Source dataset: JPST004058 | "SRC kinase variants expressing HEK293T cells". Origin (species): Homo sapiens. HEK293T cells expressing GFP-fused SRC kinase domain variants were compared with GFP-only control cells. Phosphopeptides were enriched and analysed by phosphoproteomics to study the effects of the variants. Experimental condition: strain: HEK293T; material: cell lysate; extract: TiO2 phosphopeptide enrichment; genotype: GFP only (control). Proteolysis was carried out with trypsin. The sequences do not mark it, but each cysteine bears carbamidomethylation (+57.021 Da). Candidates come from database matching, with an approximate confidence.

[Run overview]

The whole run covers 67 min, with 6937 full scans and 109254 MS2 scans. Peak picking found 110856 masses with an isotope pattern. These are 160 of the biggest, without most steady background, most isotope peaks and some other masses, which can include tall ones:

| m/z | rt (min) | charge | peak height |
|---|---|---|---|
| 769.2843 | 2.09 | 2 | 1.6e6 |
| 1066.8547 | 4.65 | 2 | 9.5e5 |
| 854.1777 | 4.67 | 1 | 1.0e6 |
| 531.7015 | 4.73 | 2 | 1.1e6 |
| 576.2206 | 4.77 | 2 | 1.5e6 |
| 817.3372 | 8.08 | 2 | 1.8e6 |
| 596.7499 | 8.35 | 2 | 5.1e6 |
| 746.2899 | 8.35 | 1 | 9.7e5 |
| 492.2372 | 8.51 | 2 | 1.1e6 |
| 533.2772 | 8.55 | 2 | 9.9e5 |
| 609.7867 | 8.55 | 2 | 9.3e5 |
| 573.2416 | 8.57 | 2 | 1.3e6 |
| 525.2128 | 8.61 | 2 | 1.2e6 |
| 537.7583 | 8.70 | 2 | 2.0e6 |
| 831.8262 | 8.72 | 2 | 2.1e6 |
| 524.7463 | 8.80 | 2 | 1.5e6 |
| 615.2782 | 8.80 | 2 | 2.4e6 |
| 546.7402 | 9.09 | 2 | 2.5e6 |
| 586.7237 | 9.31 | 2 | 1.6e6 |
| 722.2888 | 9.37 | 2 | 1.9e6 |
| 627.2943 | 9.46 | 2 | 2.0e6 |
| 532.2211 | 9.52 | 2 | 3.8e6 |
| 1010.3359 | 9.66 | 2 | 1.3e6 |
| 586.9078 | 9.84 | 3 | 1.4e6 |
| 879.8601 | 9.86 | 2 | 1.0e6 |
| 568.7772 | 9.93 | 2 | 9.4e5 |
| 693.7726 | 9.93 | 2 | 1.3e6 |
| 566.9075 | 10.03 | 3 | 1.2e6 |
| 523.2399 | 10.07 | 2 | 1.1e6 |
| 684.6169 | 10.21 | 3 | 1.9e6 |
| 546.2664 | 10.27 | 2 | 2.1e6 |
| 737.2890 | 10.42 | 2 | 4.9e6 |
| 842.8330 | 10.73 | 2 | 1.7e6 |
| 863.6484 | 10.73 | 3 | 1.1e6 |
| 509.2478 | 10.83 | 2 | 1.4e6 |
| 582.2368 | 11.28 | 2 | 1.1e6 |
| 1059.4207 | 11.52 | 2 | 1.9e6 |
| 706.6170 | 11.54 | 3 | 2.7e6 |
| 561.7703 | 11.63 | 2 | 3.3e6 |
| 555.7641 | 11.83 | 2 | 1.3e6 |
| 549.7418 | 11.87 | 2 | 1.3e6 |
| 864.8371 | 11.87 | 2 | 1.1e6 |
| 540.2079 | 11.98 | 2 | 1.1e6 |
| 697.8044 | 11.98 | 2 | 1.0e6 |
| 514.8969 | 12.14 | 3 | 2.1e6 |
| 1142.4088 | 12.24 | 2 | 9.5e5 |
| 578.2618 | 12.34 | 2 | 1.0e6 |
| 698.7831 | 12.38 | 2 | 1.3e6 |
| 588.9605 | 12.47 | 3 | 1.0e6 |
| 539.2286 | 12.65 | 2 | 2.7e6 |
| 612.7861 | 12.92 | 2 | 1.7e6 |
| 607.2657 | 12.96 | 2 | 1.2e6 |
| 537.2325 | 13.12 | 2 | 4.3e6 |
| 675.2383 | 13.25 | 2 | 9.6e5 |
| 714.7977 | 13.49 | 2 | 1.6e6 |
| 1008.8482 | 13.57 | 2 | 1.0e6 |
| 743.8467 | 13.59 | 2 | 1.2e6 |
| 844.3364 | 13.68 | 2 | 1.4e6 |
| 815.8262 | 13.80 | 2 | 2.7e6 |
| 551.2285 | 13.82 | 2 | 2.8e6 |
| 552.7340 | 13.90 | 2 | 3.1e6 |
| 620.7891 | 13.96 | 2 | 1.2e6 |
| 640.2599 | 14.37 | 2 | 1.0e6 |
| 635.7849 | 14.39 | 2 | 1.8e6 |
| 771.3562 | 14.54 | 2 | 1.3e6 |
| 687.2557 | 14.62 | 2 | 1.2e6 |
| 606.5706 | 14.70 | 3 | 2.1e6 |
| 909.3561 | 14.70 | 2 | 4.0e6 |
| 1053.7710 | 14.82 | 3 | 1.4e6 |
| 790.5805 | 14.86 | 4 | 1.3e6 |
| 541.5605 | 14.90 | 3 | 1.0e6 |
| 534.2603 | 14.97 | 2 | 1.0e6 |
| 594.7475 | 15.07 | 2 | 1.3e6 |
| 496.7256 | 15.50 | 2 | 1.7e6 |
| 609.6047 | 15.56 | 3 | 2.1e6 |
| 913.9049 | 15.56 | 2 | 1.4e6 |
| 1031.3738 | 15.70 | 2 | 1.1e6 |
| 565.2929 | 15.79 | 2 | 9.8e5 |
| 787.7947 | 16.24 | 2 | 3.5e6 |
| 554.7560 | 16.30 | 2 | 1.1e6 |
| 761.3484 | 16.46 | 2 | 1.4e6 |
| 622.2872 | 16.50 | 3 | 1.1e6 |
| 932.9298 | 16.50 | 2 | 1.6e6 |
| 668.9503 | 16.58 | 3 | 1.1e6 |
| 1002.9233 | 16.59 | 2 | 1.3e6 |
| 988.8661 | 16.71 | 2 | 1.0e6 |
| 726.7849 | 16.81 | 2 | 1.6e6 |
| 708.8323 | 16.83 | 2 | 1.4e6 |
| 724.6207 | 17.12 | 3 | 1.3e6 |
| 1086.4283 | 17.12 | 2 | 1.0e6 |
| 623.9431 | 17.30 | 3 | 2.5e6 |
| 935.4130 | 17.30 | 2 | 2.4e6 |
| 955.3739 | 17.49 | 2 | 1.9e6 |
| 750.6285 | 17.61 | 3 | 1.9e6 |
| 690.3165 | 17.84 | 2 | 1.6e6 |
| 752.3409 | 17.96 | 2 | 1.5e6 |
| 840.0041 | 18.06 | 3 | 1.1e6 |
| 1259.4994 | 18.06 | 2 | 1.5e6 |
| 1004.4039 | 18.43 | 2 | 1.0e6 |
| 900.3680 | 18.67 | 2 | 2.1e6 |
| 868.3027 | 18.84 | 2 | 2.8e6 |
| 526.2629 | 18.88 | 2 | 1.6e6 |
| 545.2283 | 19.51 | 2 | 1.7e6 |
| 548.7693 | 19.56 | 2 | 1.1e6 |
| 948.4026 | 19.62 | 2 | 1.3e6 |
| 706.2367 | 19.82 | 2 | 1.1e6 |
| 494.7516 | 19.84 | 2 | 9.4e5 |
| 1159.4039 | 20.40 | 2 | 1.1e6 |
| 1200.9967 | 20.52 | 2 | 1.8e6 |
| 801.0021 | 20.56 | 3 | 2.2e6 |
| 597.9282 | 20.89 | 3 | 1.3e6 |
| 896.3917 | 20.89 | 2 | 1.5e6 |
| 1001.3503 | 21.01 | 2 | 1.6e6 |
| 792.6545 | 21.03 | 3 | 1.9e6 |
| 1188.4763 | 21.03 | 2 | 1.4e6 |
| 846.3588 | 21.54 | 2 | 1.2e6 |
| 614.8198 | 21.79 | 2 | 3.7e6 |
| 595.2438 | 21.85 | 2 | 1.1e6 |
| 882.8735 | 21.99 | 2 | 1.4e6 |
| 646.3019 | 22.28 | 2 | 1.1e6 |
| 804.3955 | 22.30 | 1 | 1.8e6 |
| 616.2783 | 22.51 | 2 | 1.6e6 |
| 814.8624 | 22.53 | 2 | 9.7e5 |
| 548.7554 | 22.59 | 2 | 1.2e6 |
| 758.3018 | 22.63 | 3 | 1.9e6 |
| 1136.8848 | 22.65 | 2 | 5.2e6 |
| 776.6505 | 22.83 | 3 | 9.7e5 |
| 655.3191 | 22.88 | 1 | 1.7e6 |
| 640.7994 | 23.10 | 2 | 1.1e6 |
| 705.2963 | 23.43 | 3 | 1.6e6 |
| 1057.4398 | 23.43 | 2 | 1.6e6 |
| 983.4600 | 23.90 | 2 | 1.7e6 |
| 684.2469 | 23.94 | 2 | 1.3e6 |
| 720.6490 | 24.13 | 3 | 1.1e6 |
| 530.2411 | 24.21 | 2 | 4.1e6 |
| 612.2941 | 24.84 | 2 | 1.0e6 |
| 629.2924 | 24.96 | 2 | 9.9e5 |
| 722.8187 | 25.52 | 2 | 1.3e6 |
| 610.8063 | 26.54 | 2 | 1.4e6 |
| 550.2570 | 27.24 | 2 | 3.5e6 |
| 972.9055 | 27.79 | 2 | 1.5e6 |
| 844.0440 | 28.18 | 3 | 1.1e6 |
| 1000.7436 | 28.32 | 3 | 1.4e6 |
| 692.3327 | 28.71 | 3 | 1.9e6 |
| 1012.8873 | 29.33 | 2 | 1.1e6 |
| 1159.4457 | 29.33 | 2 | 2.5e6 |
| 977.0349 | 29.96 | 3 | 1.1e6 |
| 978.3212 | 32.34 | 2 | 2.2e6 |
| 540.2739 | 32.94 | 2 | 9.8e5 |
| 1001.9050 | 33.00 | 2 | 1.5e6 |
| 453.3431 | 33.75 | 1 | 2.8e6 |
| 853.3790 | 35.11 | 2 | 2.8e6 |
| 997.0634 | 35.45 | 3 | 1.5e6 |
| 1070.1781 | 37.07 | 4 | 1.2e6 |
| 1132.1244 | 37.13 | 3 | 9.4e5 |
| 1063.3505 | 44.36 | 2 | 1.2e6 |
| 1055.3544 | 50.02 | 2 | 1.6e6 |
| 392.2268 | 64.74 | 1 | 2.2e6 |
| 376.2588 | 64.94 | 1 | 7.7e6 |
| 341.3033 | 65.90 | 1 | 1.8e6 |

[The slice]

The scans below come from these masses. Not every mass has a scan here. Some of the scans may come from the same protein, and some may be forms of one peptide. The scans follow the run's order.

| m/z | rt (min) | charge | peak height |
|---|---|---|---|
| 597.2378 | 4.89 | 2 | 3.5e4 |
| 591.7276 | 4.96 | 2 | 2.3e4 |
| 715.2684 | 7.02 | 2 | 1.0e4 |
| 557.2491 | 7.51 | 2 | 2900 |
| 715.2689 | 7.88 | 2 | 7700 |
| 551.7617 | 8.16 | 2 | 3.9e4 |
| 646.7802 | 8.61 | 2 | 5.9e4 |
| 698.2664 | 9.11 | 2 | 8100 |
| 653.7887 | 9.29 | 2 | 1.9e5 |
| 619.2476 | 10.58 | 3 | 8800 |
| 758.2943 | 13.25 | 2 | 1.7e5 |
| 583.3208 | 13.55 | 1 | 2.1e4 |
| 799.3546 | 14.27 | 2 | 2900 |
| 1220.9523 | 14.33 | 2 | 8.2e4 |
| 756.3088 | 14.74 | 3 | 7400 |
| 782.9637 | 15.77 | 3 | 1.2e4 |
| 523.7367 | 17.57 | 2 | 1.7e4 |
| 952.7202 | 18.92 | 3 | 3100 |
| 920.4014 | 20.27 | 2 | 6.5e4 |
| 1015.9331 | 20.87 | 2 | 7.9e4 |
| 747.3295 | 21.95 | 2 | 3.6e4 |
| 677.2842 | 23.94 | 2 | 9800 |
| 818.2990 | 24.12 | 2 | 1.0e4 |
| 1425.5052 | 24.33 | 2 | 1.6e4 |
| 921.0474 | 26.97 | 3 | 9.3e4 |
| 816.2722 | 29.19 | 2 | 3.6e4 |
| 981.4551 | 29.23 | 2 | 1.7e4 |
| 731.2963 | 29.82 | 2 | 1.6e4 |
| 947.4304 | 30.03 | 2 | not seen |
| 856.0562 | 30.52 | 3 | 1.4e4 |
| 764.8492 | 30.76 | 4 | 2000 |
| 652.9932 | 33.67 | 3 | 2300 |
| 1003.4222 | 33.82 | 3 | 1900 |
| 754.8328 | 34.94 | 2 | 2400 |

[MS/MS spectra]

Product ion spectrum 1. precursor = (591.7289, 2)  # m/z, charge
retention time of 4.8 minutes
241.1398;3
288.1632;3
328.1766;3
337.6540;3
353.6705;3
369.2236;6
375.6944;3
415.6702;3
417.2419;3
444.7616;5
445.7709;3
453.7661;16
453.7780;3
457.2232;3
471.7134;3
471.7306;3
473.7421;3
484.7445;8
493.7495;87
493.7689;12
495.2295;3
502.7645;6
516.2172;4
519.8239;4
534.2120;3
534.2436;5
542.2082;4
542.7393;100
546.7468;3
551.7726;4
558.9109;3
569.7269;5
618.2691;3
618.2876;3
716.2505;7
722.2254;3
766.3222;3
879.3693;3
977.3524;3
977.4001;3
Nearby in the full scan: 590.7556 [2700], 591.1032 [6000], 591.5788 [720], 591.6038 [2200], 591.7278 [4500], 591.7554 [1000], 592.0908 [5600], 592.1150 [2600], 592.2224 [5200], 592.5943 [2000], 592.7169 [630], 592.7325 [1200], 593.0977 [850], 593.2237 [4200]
Best candidate: T(ph)KS(ph)RT(ph)PPR [0.30] or another sequence or form [0.70]
From: Serine/arginine repetitive matrix protein 2 (SRRM2, Q9UQ35), if the peptide is right
What each peak is: {"353.6705": "y5²⁺", "369.2236": "y3", "542.7393": "precursor-H3PO4²⁺", "716.2505": "b5-H3PO4"}

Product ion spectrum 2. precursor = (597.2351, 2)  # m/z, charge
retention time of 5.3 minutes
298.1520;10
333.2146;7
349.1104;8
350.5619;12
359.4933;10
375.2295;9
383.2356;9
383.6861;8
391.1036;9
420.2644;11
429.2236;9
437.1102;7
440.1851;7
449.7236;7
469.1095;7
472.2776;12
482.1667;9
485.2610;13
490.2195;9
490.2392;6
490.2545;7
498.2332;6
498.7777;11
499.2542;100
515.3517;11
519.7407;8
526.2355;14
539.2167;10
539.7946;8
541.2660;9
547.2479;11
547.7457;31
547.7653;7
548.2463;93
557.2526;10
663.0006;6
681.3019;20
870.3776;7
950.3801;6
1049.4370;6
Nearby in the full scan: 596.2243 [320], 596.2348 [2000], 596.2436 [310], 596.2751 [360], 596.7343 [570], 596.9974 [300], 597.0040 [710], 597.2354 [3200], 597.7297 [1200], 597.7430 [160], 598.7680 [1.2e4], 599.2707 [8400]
Best candidate: S(ph)RSGSS(ph)PEVK [0.40] or SRSGS(ph)S(ph)PEVK [0.15] or SRS(ph)GSS(ph)PEVK [0.10] or S(ph)RS(ph)GSSPEVK [0.10] or another sequence or form [0.25]
From: Serine/arginine repetitive matrix protein 2 (SRRM2, Q9UQ35), if the peptide is right
What each peak is for the first candidate: {"375.2295": "y3", "472.2776": "y4", "548.2463": "precursor-H3PO4²⁺", "870.3776": "y8"}

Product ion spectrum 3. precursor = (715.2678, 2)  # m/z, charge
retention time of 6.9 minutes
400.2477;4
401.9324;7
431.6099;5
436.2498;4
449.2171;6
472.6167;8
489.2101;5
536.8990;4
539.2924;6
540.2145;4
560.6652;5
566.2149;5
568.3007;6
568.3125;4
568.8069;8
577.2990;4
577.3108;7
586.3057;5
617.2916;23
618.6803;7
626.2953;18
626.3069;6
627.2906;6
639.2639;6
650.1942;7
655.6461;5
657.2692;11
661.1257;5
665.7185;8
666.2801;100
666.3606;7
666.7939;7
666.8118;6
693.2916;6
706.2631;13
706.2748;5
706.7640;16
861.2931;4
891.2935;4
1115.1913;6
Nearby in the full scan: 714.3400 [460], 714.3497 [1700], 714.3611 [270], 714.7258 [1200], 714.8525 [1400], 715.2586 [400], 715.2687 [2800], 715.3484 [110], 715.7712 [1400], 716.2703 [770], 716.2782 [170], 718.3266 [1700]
Best candidate: not identified

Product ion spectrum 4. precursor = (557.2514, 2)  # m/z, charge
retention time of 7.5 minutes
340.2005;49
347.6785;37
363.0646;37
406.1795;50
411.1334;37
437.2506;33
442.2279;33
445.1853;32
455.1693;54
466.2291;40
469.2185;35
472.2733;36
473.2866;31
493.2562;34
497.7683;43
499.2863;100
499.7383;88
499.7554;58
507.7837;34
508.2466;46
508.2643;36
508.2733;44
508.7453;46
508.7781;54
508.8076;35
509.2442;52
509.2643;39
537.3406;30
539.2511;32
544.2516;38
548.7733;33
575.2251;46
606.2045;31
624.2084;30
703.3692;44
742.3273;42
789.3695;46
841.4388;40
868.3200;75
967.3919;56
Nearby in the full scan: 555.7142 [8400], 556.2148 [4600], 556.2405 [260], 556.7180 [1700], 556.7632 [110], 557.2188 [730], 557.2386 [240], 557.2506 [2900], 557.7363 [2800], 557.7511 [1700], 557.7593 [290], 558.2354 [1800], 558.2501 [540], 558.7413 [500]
Best candidate: SRSGSS(ph)PEVK [0.30] or SRS(ph)GSSPEVK [0.25] or S(ph)RSGSSPEVK [0.20] or SRSGS(ph)SPEVK [0.15]
From: Serine/arginine repetitive matrix protein 2 (SRRM2, Q9UQ35)
What each peak is for the first candidate: {"472.2733": "y4", "508.2643": "precursor-H3PO4²⁺", "544.2516": "b6-H3PO4", "624.2084": "b6-H2O", "868.3200": "b8", "967.3919": "b9"}

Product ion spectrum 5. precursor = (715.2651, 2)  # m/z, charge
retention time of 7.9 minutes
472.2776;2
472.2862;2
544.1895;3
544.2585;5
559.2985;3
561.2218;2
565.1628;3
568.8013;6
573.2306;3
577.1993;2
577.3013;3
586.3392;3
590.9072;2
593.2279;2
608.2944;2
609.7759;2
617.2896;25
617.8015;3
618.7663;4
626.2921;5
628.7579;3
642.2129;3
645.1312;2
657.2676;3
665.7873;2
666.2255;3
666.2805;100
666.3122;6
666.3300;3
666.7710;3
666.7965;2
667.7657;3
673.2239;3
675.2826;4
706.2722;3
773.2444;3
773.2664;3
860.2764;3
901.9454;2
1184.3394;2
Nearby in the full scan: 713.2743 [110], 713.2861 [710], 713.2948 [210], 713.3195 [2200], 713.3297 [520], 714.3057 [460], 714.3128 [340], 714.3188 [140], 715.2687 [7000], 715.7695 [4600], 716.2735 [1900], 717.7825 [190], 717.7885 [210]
Best candidate: RS(ph)RS(ph)GS(ph)SPEVK [0.20] or RS(ph)RS(ph)GSS(ph)PEVK [0.15] or RS(ph)RSGS(ph)S(ph)PEVK [0.10] or RSRS(ph)GS(ph)S(ph)PEVK [0.05] or another sequence or form [0.50]
From: Serine/arginine repetitive matrix protein 2 (SRRM2, Q9UQ35), if the peptide is right
What each peak is for the first candidate: {"472.2776": "y4", "559.2985": "y5", "593.2279": "b10-H3PO4²⁺", "642.2129": "b10²⁺", "666.2805": "precursor-H3PO4²⁺", "706.2722": "precursor-H2O²⁺", "773.2444": "b6-H3PO4", "860.2764": "b7-H3PO4", "1184.3394": "b9"}

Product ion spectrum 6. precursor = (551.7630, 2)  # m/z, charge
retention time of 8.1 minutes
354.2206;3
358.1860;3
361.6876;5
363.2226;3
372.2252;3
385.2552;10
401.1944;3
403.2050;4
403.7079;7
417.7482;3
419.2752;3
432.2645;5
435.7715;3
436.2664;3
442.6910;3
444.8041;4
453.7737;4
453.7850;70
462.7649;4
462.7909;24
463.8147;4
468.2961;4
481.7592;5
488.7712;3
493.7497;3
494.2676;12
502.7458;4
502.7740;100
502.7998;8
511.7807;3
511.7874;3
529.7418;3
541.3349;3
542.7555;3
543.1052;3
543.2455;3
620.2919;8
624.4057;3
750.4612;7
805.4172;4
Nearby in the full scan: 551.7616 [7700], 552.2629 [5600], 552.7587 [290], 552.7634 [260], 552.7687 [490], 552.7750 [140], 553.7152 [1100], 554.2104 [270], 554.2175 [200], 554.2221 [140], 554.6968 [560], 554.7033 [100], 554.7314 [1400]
Best candidate: AKT(ph)RT(ph)PLR [0.99]
From: Serine/arginine repetitive matrix protein 2 (SRRM2, Q9UQ35)
What each peak is: {"361.6876": "y5²⁺", "385.2552": "y3", "403.2050": "y6-H3PO4²⁺", "468.2961": "y4-H3PO4", "502.7740": "precursor-H3PO4²⁺", "542.7555": "precursor-H2O²⁺", "543.2455": "precursor-NH3²⁺", "620.2919": "b5-H3PO4", "624.4057": "y5-H3PO4", "805.4172": "y6-H3PO4"}

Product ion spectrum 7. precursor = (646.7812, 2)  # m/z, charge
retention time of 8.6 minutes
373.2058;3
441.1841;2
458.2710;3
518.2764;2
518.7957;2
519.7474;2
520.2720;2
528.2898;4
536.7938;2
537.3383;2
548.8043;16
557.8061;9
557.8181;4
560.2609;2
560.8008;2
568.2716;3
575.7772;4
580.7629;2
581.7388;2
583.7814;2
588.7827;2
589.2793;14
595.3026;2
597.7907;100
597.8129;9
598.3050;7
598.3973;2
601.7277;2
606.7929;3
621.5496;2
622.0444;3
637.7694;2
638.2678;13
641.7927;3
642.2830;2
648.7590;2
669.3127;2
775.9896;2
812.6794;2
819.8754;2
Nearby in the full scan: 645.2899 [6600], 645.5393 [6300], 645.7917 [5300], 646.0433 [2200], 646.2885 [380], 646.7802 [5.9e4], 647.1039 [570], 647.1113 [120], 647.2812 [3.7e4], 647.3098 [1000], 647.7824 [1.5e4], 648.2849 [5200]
Best candidate: S(ph)RSRTS(ph)PVSR [0.25] or SRS(ph)RTS(ph)PVSR [0.10] or S(ph)RS(ph)RTSPVSR [0.05] or another sequence or form [0.60]
From: Serine/arginine repetitive matrix protein 2 (SRRM2, Q9UQ35), if the peptide is right
What each peak is for the first candidate: {"458.2710": "y4", "597.7907": "precursor-H3PO4²⁺", "637.7694": "precursor-H2O²⁺", "638.2678": "precursor-NH3²⁺"}

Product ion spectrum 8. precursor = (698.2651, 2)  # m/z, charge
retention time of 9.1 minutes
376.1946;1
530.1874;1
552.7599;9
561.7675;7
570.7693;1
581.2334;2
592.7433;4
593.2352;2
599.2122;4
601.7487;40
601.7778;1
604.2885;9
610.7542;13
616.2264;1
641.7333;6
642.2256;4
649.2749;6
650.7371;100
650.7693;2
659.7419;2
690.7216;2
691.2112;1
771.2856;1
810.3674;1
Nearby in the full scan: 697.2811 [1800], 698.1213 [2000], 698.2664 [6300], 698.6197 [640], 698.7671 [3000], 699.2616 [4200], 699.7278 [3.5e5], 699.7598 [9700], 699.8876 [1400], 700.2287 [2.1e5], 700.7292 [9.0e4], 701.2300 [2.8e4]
Best candidate: S(ph)RSGSSPEVDS(ph)K [0.20] or SRSGSS(ph)PEVDS(ph)K [0.15] or SRS(ph)GSSPEVDS(ph)K [0.10] or SRSGS(ph)SPEVDS(ph)K [0.05] or another sequence or form [0.50]
From: Serine/arginine repetitive matrix protein 2 (SRRM2, Q9UQ35), if the peptide is right
What each peak is for the first candidate: {"642.2256": "b6", "649.2749": "precursor-H3PO4²⁺"}

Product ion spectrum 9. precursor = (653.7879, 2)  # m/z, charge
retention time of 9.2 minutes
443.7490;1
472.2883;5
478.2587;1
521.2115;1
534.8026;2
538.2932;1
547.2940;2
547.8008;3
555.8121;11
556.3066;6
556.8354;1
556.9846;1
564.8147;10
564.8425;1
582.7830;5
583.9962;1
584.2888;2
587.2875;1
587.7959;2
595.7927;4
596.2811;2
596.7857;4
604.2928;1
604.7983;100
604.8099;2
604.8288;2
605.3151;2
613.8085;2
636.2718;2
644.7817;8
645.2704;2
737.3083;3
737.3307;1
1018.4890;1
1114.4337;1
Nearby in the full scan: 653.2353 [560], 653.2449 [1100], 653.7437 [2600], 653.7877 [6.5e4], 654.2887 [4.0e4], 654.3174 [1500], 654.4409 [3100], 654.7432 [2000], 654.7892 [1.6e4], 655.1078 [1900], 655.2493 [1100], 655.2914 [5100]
Best candidate: S(ph)RSRTS(ph)PVTR [0.30] or SRS(ph)RTS(ph)PVTR [0.15] or SRSRT(ph)S(ph)PVTR [0.05] or another sequence or form [0.50]
From: Serine/arginine repetitive matrix protein 2 (SRRM2, Q9UQ35), if the peptide is right
What each peak is for the first candidate: {"472.2883": "y4", "604.7983": "precursor-H3PO4²⁺", "644.7817": "precursor-H2O²⁺", "645.2704": "precursor-NH3²⁺", "737.3083": "b6-H3PO4", "1114.4337": "b9-H2O"}

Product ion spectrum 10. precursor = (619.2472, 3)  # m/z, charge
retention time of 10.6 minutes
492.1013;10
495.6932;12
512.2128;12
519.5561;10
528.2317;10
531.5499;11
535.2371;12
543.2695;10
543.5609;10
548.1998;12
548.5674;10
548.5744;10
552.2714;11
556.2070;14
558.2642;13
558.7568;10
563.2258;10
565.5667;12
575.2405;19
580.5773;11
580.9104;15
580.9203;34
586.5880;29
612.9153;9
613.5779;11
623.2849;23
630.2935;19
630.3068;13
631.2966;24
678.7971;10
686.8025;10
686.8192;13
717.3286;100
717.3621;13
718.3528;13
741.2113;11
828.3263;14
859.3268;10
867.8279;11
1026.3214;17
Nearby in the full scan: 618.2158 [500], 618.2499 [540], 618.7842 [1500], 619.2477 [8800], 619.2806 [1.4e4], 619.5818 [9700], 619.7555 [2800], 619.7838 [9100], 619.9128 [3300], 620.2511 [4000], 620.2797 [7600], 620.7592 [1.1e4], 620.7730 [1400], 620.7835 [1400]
Best candidate: NS(ph)SDQEGNNISSSSGHR [0.50] or NSS(ph)DQEGNNISSSSGHR [0.40]
From: MAX gene-associated protein (MGA, Q8IWI9)
What each peak is for the first candidate: {"543.2695": "y5", "558.2642": "y11²⁺", "586.5880": "precursor-H3PO4³⁺", "613.5779": "precursor-NH3³⁺", "630.2935": "y6", "686.8192": "y13²⁺", "717.3286": "y7", "741.2113": "b6", "1026.3214": "b9"}

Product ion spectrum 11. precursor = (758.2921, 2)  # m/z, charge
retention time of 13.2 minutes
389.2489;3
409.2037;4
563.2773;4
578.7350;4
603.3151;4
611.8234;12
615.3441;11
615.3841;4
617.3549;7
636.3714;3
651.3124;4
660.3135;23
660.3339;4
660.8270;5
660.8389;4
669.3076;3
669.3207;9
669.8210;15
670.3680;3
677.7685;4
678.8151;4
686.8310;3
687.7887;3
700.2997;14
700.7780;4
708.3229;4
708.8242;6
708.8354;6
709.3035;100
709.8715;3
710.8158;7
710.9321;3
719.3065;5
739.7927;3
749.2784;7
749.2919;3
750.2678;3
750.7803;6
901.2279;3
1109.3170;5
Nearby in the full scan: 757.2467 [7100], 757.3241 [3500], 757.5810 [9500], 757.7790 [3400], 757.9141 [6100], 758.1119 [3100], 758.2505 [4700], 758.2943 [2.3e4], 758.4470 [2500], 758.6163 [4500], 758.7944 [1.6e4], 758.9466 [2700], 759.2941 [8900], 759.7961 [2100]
Best candidate: none found

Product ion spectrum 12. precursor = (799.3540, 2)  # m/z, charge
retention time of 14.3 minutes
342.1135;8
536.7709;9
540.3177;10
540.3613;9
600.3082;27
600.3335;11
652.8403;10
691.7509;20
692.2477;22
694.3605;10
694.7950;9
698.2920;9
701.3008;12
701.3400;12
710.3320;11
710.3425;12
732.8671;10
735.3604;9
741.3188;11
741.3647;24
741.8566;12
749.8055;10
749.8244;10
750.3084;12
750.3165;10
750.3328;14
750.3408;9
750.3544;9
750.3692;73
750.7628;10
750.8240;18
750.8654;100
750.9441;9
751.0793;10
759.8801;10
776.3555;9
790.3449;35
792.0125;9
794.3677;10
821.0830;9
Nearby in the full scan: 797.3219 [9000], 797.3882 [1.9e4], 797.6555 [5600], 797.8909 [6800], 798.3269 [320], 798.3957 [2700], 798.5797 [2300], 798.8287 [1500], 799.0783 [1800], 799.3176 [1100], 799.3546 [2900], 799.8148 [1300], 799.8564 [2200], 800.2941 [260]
Best candidate: S(ph)GSSPGLRDGSGTPSR [0.25] or SGSS(ph)PGLRDGSGTPSR [0.20] or SGS(ph)SPGLRDGSGTPSR [0.15] or another sequence or form [0.40]
From: Serine/arginine repetitive matrix protein 2 (SRRM2, Q9UQ35), if the peptide is right
What each peak is for the first candidate: {"600.3082": "y12²⁺", "750.3692": "precursor-H3PO4²⁺", "750.8654": "precursor-H3PO4²⁺ 13C", "776.3555": "y8", "790.3449": "precursor-H2O²⁺"}

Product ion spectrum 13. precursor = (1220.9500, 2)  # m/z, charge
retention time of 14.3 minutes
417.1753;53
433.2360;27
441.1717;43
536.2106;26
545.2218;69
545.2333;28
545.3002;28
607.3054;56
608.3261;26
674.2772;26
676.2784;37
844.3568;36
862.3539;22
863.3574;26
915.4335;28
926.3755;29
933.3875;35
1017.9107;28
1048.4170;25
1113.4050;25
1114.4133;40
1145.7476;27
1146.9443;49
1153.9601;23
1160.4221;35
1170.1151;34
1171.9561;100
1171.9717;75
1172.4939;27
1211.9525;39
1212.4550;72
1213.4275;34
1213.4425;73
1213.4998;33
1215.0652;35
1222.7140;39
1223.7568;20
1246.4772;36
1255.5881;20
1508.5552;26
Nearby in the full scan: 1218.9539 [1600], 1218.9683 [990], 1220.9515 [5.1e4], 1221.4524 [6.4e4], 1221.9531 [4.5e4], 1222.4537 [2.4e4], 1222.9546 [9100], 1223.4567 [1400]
Best candidate: SQNSQESTADES(ph)EDDMSSQASK [0.75] or SQNSQESTADESEDDMSS(ph)QASK [0.05] or SQNSQESTADESEDDMS(ph)SQASK [0.05]
From: Fanconi anemia group D2 protein (FANCD2, Q9BXW9)
What each peak is for the first candidate: {"417.1753": "b4", "433.2360": "y4", "545.2333": "b5", "607.3054": "y6", "674.2772": "b6", "844.3568": "b8-H2O", "862.3539": "b8", "933.3875": "b9", "1048.4170": "b10", "1113.4050": "y20²⁺", "1160.4221": "b11-NH3", "1171.9561": "precursor-H3PO4²⁺", "1211.9525": "precursor-H2O²⁺", "1212.4550": "precursor-NH3²⁺", "1246.4772": "b12-H3PO4"}

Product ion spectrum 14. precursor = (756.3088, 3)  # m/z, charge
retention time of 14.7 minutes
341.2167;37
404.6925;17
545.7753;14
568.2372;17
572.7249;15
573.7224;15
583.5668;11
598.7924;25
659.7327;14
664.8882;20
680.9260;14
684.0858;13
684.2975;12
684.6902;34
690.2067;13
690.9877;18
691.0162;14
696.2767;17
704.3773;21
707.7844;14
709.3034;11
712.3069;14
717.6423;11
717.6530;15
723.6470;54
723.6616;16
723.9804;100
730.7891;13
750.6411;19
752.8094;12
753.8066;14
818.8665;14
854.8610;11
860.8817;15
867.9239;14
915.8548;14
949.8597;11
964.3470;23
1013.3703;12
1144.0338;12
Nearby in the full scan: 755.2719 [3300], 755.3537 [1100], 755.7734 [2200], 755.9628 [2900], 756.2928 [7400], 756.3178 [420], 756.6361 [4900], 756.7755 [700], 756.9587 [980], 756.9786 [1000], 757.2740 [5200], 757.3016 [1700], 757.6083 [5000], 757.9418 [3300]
Best candidate: GRGPS(ph)PEGSSSTESS(ph)PEHPPK [0.35] or GRGPS(ph)PEGSSSTES(ph)SPEHPPK [0.05] or another sequence or form [0.60]
From: Serine/arginine repetitive matrix protein 2 (SRRM2, Q9UQ35), if the peptide is right
What each peak is for the first candidate: {"341.2167": "y3", "704.3773": "y6", "723.6470": "precursor-H3PO4³⁺", "723.9804": "precursor-H3PO4³⁺ 13C", "750.6411": "precursor-NH3³⁺", "753.8066": "y14²⁺"}

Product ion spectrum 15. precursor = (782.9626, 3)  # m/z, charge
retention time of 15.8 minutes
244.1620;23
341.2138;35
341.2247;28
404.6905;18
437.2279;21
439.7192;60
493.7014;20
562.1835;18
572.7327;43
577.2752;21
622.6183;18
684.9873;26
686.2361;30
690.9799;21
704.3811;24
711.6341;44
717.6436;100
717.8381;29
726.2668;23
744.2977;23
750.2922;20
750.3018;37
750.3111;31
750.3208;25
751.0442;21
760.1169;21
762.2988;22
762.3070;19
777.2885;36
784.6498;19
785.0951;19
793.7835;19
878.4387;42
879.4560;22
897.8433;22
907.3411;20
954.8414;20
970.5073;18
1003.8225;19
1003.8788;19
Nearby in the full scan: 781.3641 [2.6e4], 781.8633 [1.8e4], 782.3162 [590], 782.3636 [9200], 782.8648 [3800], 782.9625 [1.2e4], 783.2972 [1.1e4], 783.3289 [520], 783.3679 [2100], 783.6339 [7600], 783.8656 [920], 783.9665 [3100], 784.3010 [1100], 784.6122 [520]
Best candidate: GRGPS(ph)PEGSS(ph)S(ph)TESSPEHPPK [0.20] or GRGPS(ph)PEGS(ph)SS(ph)TESSPEHPPK [0.15] or GRGPS(ph)PEGS(ph)S(ph)STESSPEHPPK [0.15] or GRGPS(ph)PEGSSS(ph)T(ph)ESSPEHPPK [0.05] or another sequence or form [0.45]
From: Serine/arginine repetitive matrix protein 2 (SRRM2, Q9UQ35), if the peptide is right
What each peak is for the first candidate: {"244.1620": "y2", "341.2138": "y3", "437.2279": "b5-H3PO4", "439.7192": "y8²⁺", "686.2361": "b13-H3PO4²⁺", "704.3811": "y6", "750.3018": "precursor-H3PO4³⁺", "777.2885": "precursor-NH3³⁺", "793.7835": "y14²⁺", "878.4387": "y8", "897.8433": "y16-H2O²⁺", "954.8414": "b18-H3PO4²⁺", "1003.8225": "b18²⁺"}

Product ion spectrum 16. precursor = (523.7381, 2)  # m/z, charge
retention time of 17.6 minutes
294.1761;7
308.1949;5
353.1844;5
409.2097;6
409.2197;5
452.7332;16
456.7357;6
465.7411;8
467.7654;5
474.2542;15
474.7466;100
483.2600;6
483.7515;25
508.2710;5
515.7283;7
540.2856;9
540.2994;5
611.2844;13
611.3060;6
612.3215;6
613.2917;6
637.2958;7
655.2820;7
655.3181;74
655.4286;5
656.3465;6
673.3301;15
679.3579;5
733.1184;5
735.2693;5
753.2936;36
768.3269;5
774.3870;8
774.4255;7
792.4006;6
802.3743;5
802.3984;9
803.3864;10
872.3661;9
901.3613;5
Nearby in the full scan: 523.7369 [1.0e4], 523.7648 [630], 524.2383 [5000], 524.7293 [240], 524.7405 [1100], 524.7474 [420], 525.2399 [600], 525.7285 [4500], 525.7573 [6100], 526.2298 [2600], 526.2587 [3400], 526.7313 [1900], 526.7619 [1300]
Best candidate: NRTS(ph)VDFK [0.60] or NRT(ph)SVDFK [0.35]
From: Cytosolic purine 5'-nucleotidase (NT5C2, P49902)
What each peak is for the first candidate: {"294.1761": "y2", "409.2097": "y3", "474.7466": "precursor-H3PO4²⁺", "508.2710": "y4", "540.2856": "b5-H3PO4", "655.3181": "b6-H3PO4", "735.2693": "b6-H2O", "753.2936": "b6", "802.3743": "b7-H3PO4"}

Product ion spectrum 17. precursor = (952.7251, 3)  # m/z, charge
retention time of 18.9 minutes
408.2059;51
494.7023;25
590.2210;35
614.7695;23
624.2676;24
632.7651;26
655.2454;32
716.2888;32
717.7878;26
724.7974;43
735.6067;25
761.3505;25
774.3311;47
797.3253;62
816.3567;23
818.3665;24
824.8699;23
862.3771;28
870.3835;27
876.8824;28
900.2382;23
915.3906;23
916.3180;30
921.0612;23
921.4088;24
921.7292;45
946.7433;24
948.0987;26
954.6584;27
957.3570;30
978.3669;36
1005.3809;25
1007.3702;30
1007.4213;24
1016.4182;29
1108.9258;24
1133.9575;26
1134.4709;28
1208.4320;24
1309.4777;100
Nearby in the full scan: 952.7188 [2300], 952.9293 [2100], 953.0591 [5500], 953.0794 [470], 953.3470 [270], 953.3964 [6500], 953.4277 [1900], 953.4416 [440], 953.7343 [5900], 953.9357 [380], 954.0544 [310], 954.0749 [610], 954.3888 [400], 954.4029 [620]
Best candidate: ENM(ox)AQESSIQEQGVTSNTS(ph)DSESSSK [0.50] or ENM(ox)AQESSIQEQGVTSNTSDS(ph)ESSSK [0.15] or ENM(ox)AQESSIQEQGVTSNT(ph)SDSESSSK [0.15] or another sequence or form [0.20]
From: Isoform 2 of Disks large homolog 3 (DLG3, Q92796-2) (or a close relative), if the peptide is right
What each peak is for the first candidate: {"408.2059": "y4", "590.2210": "b5", "655.2454": "y12²⁺", "797.3253": "y15²⁺", "876.8824": "y17-H3PO4²⁺", "1007.3702": "y9", "1133.9575": "y21²⁺", "1134.4709": "b10", "1208.4320": "y11", "1309.4777": "y12"}

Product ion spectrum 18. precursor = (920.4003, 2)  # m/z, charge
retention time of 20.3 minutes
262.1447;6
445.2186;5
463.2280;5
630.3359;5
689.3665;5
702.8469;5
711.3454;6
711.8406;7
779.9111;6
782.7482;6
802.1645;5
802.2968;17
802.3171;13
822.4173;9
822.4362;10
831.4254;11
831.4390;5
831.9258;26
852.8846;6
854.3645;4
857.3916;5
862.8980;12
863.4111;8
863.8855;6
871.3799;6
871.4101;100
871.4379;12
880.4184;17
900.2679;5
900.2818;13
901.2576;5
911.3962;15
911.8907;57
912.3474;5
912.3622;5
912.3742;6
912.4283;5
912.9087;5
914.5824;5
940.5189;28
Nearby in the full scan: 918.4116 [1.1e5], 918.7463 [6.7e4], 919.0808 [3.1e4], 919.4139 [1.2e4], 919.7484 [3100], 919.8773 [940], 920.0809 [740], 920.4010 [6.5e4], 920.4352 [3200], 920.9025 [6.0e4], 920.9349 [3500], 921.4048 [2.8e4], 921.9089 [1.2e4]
Best candidate: NHS(ph)GSRT(ph)PPVALNSSR [0.40] or NHSGS(ph)RT(ph)PPVALNSSR [0.10] or NHS(ph)GS(ph)RTPPVALNSSR [0.05] or another sequence or form [0.45]
From: Serine/arginine repetitive matrix protein 2 (SRRM2, Q9UQ35), if the peptide is right
What each peak is for the first candidate: {"445.2186": "y4-H2O", "463.2280": "y4", "702.8469": "y13-NH3²⁺", "711.3454": "y13²⁺", "711.8406": "y13²⁺ 13C", "802.2968": "b7-H3PO4", "854.3645": "y15-H2O²⁺", "871.4101": "precursor-H3PO4²⁺", "900.2818": "b7", "911.3962": "precursor-H2O²⁺", "911.8907": "precursor-NH3²⁺", "940.5189": "y9"}

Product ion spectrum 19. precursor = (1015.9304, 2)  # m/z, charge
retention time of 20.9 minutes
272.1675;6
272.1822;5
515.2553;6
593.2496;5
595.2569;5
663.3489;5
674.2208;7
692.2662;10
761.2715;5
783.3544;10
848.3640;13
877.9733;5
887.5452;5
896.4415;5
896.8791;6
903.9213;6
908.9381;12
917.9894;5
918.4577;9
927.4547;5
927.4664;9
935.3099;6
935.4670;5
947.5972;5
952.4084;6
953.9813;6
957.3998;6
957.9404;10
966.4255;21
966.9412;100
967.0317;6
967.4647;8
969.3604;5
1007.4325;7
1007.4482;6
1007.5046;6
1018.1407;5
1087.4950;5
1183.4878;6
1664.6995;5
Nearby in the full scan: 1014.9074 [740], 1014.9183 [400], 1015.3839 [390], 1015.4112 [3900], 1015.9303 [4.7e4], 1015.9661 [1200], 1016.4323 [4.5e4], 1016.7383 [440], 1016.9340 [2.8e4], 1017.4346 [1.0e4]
Best candidate: AGLGS(ph)PERPPKTS(ph)PGS(ph)PR [0.55] or AGLGS(ph)PERPPKT(ph)SPGS(ph)PR [0.05] or another sequence or form [0.40]
From: Coiled-coil domain-containing protein 86 (CCDC86, Q9H6F5), if the peptide is right
What each peak is for the first candidate: {"272.1675": "y2", "593.2496": "y5", "692.2662": "b7", "783.3544": "y13²⁺", "848.3640": "b8", "966.9412": "precursor-H3PO4²⁺", "1007.4325": "precursor-NH3²⁺", "1183.4878": "y10"}

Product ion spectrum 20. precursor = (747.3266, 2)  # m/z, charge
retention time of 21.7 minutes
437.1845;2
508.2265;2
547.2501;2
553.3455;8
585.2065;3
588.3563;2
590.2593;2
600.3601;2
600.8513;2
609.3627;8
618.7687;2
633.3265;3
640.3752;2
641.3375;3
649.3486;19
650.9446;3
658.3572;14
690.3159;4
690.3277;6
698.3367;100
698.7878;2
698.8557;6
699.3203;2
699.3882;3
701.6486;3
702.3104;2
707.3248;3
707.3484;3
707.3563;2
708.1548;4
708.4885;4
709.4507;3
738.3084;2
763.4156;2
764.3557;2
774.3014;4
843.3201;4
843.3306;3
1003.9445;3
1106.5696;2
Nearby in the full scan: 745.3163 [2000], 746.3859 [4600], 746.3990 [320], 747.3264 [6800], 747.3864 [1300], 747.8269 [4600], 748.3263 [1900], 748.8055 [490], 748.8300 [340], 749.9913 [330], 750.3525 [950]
Best candidate: RS(ph)LT(ph)RS(ph)PPAIR [0.25] or another sequence or form [0.75]
From: Serine/arginine repetitive matrix protein 2 (SRRM2, Q9UQ35), if the peptide is right
What each peak is: {"437.1845": "b3", "553.3455": "y5", "698.3367": "precursor-H3PO4²⁺", "738.3084": "precursor-H2O²⁺", "774.3014": "b5", "843.3306": "b6-H3PO4"}

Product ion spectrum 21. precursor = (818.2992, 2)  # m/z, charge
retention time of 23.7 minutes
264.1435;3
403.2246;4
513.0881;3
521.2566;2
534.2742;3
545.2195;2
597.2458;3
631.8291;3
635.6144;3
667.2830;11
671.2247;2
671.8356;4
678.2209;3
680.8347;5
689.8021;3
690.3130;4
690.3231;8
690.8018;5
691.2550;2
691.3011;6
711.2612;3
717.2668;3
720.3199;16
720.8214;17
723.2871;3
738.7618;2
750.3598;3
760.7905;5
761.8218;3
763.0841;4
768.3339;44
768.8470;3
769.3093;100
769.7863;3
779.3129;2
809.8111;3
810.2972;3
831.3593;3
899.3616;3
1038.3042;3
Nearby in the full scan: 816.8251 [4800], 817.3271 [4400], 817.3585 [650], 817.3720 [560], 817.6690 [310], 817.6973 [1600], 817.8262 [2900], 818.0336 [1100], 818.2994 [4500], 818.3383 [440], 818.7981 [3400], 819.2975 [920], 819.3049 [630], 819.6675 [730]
Best candidate: DSRS(ph)LS(ph)YS(ph)PVER [0.15] or DSRS(ph)LSY(ph)S(ph)PVER [0.15] or another sequence or form [0.70]
From: Serine/arginine repetitive matrix protein 2 (SRRM2, Q9UQ35), if the peptide is right
What each peak is for the first candidate: {"403.2246": "y3", "667.2830": "y5", "717.2668": "y10²⁺", "760.7905": "y11²⁺", "769.3093": "precursor-H3PO4²⁺", "899.3616": "y7-H3PO4"}

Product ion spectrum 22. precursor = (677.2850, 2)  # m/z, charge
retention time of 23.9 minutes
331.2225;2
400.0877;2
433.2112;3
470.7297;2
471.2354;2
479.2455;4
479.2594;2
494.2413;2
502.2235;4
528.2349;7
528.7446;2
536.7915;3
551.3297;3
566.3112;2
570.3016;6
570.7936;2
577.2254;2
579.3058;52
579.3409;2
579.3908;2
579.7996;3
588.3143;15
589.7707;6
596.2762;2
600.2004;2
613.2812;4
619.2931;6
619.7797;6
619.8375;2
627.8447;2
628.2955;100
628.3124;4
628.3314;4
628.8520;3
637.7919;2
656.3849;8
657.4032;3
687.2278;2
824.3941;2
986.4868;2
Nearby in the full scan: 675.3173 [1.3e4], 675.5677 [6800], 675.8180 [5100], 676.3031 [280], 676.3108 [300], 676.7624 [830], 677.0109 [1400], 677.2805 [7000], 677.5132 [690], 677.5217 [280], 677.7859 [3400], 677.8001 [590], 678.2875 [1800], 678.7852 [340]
Best candidate: SLS(ph)YS(ph)PVERR [0.65] or SLSY(ph)S(ph)PVERR [0.20] or another sequence or form [0.15]
From: Serine/arginine repetitive matrix protein 2 (SRRM2, Q9UQ35)
What each peak is for the first candidate: {"331.2225": "y2", "433.2112": "b4-H3PO4", "528.2349": "y8-H3PO4²⁺", "577.2254": "y8²⁺", "600.2004": "b5-H3PO4", "628.2955": "precursor-H3PO4²⁺", "656.3849": "y5"}

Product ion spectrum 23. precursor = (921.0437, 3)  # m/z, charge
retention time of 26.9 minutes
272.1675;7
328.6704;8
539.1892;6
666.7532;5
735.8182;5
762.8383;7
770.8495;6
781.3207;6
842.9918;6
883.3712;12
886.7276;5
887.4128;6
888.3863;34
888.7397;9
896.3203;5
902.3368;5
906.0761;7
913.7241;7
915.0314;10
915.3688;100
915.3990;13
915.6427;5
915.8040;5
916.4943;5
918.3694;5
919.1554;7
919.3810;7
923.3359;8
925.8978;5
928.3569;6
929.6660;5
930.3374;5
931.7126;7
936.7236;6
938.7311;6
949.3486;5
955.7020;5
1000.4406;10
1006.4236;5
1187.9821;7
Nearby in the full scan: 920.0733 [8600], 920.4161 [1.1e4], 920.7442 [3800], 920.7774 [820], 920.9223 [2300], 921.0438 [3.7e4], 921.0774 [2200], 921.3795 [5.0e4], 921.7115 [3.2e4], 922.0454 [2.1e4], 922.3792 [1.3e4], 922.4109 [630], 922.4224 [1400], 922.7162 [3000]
Best candidate: none found

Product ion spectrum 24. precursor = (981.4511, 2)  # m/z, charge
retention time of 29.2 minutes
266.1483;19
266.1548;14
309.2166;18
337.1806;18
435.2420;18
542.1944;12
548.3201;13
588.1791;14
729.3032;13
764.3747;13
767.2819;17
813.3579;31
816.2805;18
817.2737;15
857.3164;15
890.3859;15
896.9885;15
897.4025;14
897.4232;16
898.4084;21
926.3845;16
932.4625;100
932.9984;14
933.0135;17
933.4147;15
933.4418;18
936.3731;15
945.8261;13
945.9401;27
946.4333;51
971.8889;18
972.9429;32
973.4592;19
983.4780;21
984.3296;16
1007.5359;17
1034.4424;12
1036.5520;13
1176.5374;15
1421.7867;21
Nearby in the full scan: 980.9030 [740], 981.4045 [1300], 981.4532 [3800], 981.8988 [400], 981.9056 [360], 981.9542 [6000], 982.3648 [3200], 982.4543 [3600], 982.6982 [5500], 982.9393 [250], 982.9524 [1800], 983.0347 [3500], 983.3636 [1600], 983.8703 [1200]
Best candidate: APPAPLAASEVTNSNS(ph)AER [0.55] or APPAPLAASEVTNS(ph)NSAER [0.20] or APPAPLAASEVT(ph)NSNSAER [0.05] or another sequence or form [0.20]
From: Inner nuclear membrane protein Man1 (LEMD3, Q9Y2U8)
What each peak is for the first candidate: {"266.1483": "b3", "542.1944": "y4", "764.3747": "y15-H3PO4²⁺", "813.3579": "y15²⁺", "857.3164": "y7", "897.4025": "y17²⁺", "932.4625": "precursor-H3PO4²⁺", "972.9429": "precursor-NH3²⁺"}

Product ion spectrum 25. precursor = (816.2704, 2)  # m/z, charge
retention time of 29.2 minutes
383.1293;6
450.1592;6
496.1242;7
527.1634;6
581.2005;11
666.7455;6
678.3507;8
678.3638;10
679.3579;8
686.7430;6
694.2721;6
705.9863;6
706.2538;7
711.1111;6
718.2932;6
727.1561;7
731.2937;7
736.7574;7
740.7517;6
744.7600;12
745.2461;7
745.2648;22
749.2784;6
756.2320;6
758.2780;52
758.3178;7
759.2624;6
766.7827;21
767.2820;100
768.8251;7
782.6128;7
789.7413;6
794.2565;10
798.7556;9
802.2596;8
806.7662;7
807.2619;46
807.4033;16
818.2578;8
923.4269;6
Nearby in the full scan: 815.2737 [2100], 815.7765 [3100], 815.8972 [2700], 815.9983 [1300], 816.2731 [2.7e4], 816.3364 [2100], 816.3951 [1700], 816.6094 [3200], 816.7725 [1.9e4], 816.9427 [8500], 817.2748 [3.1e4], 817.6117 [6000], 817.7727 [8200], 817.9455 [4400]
Best candidate: unassigned

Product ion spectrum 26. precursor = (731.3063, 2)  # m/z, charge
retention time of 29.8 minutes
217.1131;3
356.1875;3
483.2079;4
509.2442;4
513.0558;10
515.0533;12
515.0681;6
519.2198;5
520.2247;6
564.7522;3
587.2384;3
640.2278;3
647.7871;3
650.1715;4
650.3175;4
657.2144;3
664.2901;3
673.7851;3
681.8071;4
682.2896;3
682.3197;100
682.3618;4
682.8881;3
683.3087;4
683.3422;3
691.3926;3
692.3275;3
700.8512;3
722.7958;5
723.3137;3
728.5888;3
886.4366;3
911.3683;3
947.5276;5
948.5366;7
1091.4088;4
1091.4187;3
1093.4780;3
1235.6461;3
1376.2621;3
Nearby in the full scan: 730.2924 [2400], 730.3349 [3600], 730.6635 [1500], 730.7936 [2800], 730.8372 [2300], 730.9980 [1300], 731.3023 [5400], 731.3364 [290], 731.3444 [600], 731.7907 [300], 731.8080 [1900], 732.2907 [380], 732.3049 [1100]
Best candidate: KMGSDEFDIS(ph)PR [0.60] or another sequence or form [0.40]
From: MAX gene-associated protein (MGA, Q8IWI9), if the peptide is right
What each peak is: {"519.2198": "b5", "682.3197": "precursor-H3PO4²⁺", "722.7958": "precursor-NH3²⁺"}

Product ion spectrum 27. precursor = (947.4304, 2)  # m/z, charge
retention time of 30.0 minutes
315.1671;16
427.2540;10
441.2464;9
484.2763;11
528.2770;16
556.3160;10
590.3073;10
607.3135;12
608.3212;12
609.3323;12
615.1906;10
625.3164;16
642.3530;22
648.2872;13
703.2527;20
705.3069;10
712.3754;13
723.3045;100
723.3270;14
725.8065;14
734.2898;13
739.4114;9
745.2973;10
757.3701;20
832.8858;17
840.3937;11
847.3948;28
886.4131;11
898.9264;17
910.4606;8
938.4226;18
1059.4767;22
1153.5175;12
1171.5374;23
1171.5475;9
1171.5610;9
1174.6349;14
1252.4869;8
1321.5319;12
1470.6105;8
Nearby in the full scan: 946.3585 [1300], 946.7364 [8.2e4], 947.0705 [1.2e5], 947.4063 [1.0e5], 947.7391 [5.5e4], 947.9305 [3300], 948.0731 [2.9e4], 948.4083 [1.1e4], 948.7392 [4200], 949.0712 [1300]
Best candidate: no peptide assigned

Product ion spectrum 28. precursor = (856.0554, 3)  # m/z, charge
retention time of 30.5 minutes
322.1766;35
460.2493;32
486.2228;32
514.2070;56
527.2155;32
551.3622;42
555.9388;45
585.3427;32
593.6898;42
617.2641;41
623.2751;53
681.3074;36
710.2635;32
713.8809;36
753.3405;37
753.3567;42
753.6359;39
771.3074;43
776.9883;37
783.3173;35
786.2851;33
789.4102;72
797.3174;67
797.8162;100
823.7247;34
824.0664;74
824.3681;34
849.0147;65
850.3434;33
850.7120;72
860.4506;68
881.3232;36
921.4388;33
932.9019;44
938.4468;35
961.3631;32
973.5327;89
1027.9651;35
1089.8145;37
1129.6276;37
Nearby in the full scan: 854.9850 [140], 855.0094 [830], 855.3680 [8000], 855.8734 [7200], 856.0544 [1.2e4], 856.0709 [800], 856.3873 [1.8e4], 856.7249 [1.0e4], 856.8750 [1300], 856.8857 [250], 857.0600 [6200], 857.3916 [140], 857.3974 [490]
Best candidate: PSEEAPKCS(ph)QDQGVLASELAQNK [0.75] or PS(ph)EEAPKCSQDQGVLASELAQNK [0.15]
From: Coiled-coil domain-containing protein 86 (CCDC86, Q9H6F5)
What each peak is for the first candidate: {"460.2493": "y4", "486.2228": "a5", "514.2070": "b5", "710.2635": "b12-H2O²⁺", "789.4102": "y7", "797.3174": "b14²⁺", "797.8162": "b14²⁺ 13C", "860.4506": "y8", "932.9019": "b17²⁺", "973.5327": "y9", "1129.6276": "y11"}

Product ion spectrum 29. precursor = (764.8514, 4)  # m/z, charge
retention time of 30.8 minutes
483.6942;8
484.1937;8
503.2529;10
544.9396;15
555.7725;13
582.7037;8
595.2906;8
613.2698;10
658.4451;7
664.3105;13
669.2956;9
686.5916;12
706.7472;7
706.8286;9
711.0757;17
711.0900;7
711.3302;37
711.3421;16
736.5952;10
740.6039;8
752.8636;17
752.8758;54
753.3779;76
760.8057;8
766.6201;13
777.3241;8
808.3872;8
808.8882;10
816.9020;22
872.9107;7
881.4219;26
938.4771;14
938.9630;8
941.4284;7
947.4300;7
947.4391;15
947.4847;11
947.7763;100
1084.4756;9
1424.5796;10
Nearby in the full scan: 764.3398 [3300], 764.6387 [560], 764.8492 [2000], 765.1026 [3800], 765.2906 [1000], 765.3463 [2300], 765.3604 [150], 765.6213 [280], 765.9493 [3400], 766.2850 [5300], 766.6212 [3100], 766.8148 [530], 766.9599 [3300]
Best candidate: S(ph)EPVKEESSELEQPFAQDTSSVGPDRK [0.40] or SEPVKEES(ph)SELEQPFAQDTSSVGPDRK [0.10] or SEPVKEESS(ph)ELEQPFAQDTSSVGPDRK [0.05] or another sequence or form [0.45]
From: Scaffold attachment factor B1 (SAFB, Q15424) (or a close relative), if the peptide is right
What each peak is for the first candidate: {"483.6942": "b8²⁺", "484.1937": "b8²⁺ 13C", "544.9396": "y15³⁺", "595.2906": "y11²⁺", "752.8758": "y14²⁺", "753.3779": "y14²⁺ 13C", "808.3872": "y15-NH3²⁺", "808.8882": "y15-NH3²⁺ 13C", "816.9020": "y15²⁺", "872.9107": "y16-NH3²⁺", "881.4219": "y16²⁺", "1084.4756": "b10-H3PO4", "1424.5796": "b12"}

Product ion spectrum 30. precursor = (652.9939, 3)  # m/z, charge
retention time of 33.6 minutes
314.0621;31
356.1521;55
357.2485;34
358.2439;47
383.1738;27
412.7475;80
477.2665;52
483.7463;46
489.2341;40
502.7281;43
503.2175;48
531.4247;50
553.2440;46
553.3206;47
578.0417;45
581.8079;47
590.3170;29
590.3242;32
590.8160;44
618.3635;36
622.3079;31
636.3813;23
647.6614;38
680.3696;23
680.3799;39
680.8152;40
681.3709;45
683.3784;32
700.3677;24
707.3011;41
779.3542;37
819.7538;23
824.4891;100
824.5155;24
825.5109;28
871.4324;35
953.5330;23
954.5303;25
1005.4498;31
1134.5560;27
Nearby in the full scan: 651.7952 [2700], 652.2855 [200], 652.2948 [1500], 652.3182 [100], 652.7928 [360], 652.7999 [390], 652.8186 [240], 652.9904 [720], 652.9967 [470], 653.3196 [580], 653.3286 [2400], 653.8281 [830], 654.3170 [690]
Best candidate: SKS(ph)PGLGAPEEPQEIPLK [0.65] or S(ph)KSPGLGAPEEPQEIPLK [0.25]
From: Sal-like protein 3 (SALL3, Q9BXA9)
What each peak is for the first candidate: {"357.2485": "y3", "412.7475": "y7²⁺", "477.2665": "y8²⁺", "502.7281": "b10²⁺", "581.8079": "y10-NH3²⁺", "590.3170": "y10²⁺", "680.3696": "b8-H3PO4", "707.3011": "b7", "824.4891": "y7", "871.4324": "y16²⁺", "953.5330": "y8", "954.5303": "y8 13C"}

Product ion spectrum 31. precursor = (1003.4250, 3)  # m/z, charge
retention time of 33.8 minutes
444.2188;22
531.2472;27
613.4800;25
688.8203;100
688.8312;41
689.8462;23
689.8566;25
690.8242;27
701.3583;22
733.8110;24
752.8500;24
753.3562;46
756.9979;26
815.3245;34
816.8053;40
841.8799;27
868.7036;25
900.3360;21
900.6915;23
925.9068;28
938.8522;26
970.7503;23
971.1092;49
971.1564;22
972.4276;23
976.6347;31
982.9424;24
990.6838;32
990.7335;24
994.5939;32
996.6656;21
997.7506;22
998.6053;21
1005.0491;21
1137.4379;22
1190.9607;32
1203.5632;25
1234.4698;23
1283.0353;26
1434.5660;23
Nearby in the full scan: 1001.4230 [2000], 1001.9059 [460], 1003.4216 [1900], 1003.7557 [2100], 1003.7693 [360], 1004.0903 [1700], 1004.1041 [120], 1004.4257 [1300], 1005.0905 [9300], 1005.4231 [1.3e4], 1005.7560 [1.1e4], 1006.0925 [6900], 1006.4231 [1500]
Best candidate: S(ph)EPVKEESS(ph)ELEQPFAQDTSSVGPDR [0.25] or S(ph)EPVKEES(ph)SELEQPFAQDTSSVGPDR [0.25] or SEPVKEES(ph)S(ph)ELEQPFAQDTSSVGPDR [0.05] or another sequence or form [0.45]
From: Scaffold attachment factor B1 (SAFB, Q15424) (or a close relative), if the peptide is right
What each peak is for the first candidate: {"444.2188": "y4", "531.2472": "y10²⁺", "688.8203": "y13²⁺", "752.8500": "y14²⁺", "816.8053": "b13²⁺", "938.8522": "b15²⁺", "970.7503": "precursor-H3PO4³⁺", "997.7506": "precursor-NH3³⁺", "1137.4379": "b19-H2O²⁺", "1283.0353": "b22²⁺"}

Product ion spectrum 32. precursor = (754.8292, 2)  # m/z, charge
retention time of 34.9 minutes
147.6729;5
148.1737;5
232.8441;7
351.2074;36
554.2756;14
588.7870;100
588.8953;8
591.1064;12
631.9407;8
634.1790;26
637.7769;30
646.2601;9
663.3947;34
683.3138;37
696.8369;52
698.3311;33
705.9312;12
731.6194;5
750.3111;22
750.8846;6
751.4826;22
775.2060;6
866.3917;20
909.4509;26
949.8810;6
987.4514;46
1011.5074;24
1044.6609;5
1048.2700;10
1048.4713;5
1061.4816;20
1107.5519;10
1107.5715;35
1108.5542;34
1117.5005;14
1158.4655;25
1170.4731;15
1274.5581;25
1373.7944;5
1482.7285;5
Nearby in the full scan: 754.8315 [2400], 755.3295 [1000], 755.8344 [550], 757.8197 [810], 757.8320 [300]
Best candidate: AYS(ph)PTCSPTLGFK [0.90]
From: Transcription factor Gibbin (AHDC1, Q5TGY3)
What each peak is: {"351.2074": "y3", "554.2756": "y10²⁺", "588.7870": "y11-H3PO4²⁺", "637.7769": "y11²⁺", "909.4509": "y8", "1107.5519": "y10", "1117.5005": "b11-H3PO4", "1158.4655": "b10", "1274.5581": "y11"}

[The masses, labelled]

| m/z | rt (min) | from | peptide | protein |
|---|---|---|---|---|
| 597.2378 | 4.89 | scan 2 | S(ph)RSGSS(ph)PEVK (only a guess) | SRRM2, if the peptide is right |
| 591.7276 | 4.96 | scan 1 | T(ph)KS(ph)RT(ph)PPR (only a guess) | SRRM2, if the peptide is right |
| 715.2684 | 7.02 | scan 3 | not assigned | - |
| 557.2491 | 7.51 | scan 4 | SRSGSS(ph)PEVK (site uncertain) | SRRM2 |
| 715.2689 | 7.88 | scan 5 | RS(ph)RS(ph)GS(ph)SPEVK (only a guess) | SRRM2, if the peptide is right |
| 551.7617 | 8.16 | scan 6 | AKT(ph)RT(ph)PLR | SRRM2 |
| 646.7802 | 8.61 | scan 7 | S(ph)RSRTS(ph)PVSR (only a guess) | SRRM2, if the peptide is right |
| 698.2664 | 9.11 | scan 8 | S(ph)RSGSSPEVDS(ph)K (only a guess) | SRRM2, if the peptide is right |
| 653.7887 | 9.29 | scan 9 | S(ph)RSRTS(ph)PVTR (only a guess) | SRRM2, if the peptide is right |
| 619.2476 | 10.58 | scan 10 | NS(ph)SDQEGNNISSSSGHR (site uncertain) | MGA |
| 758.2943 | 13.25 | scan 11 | not assigned | - |
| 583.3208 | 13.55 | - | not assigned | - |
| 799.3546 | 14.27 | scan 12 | S(ph)GSSPGLRDGSGTPSR (only a guess) | SRRM2, if the peptide is right |
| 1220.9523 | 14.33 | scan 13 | SQNSQESTADES(ph)EDDMSSQASK (site uncertain) | FANCD2 |
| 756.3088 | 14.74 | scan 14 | GRGPS(ph)PEGSSSTESS(ph)PEHPPK (only a guess) | SRRM2, if the peptide is right |
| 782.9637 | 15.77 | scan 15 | GRGPS(ph)PEGSS(ph)S(ph)TESSPEHPPK (only a guess) | SRRM2, if the peptide is right |
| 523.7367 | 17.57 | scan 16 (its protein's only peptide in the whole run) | NRTS(ph)VDFK (site uncertain) | NT5C2 (rests on one peptide) |
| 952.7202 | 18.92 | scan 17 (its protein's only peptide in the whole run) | ENM(ox)AQESSIQEQGVTSNTS(ph)DSESSSK (uncertain) | DLG3 (or a close relative), if the peptide is right (rests on one peptide) |
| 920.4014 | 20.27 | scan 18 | NHS(ph)GSRT(ph)PPVALNSSR (only a guess) | SRRM2, if the peptide is right |
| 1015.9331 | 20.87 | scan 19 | AGLGS(ph)PERPPKTS(ph)PGS(ph)PR (uncertain) | CCDC86, if the peptide is right |
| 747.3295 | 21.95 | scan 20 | RS(ph)LT(ph)RS(ph)PPAIR (only a guess) | SRRM2, if the peptide is right |
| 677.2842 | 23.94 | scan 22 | SLS(ph)YS(ph)PVERR (site uncertain) | SRRM2 |
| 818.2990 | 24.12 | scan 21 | DSRS(ph)LS(ph)YS(ph)PVER (only a guess) | SRRM2, if the peptide is right |
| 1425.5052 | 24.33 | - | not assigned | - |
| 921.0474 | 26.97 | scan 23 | not assigned | - |
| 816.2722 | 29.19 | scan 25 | not assigned | - |
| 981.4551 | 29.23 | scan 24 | APPAPLAASEVTNSNS(ph)AER (site uncertain) | LEMD3 |
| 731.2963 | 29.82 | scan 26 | KMGSDEFDIS(ph)PR (uncertain) | MGA, if the peptide is right |
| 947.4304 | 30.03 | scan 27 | not assigned | - |
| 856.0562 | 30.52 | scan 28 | PSEEAPKCS(ph)QDQGVLASELAQNK (site uncertain) | CCDC86 |
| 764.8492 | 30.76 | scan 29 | S(ph)EPVKEESSELEQPFAQDTSSVGPDRK (only a guess) | SAFB (or a close relative), if the peptide is right |
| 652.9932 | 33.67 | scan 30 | SKS(ph)PGLGAPEEPQEIPLK (site uncertain) | SALL3 |
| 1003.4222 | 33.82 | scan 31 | S(ph)EPVKEESS(ph)ELEQPFAQDTSSVGPDR (only a guess) | SAFB (or a close relative), if the peptide is right |
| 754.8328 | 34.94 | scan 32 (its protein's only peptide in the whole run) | AYS(ph)PTCSPTLGFK | AHDC1 (rests on one peptide) |

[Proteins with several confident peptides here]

- Scans 4, 6 and 22: 3 peptides of Serine/arginine repetitive matrix protein 2 (SRRM2, Q9UQ35). These scans cover residues 1567-1574, 1596-1605 and 2690-2699 of its 2752 residues. Scans 1, 2, 5, 7, 8, 9, 12, 14, 15, 18, 20 and 21 may belong here too.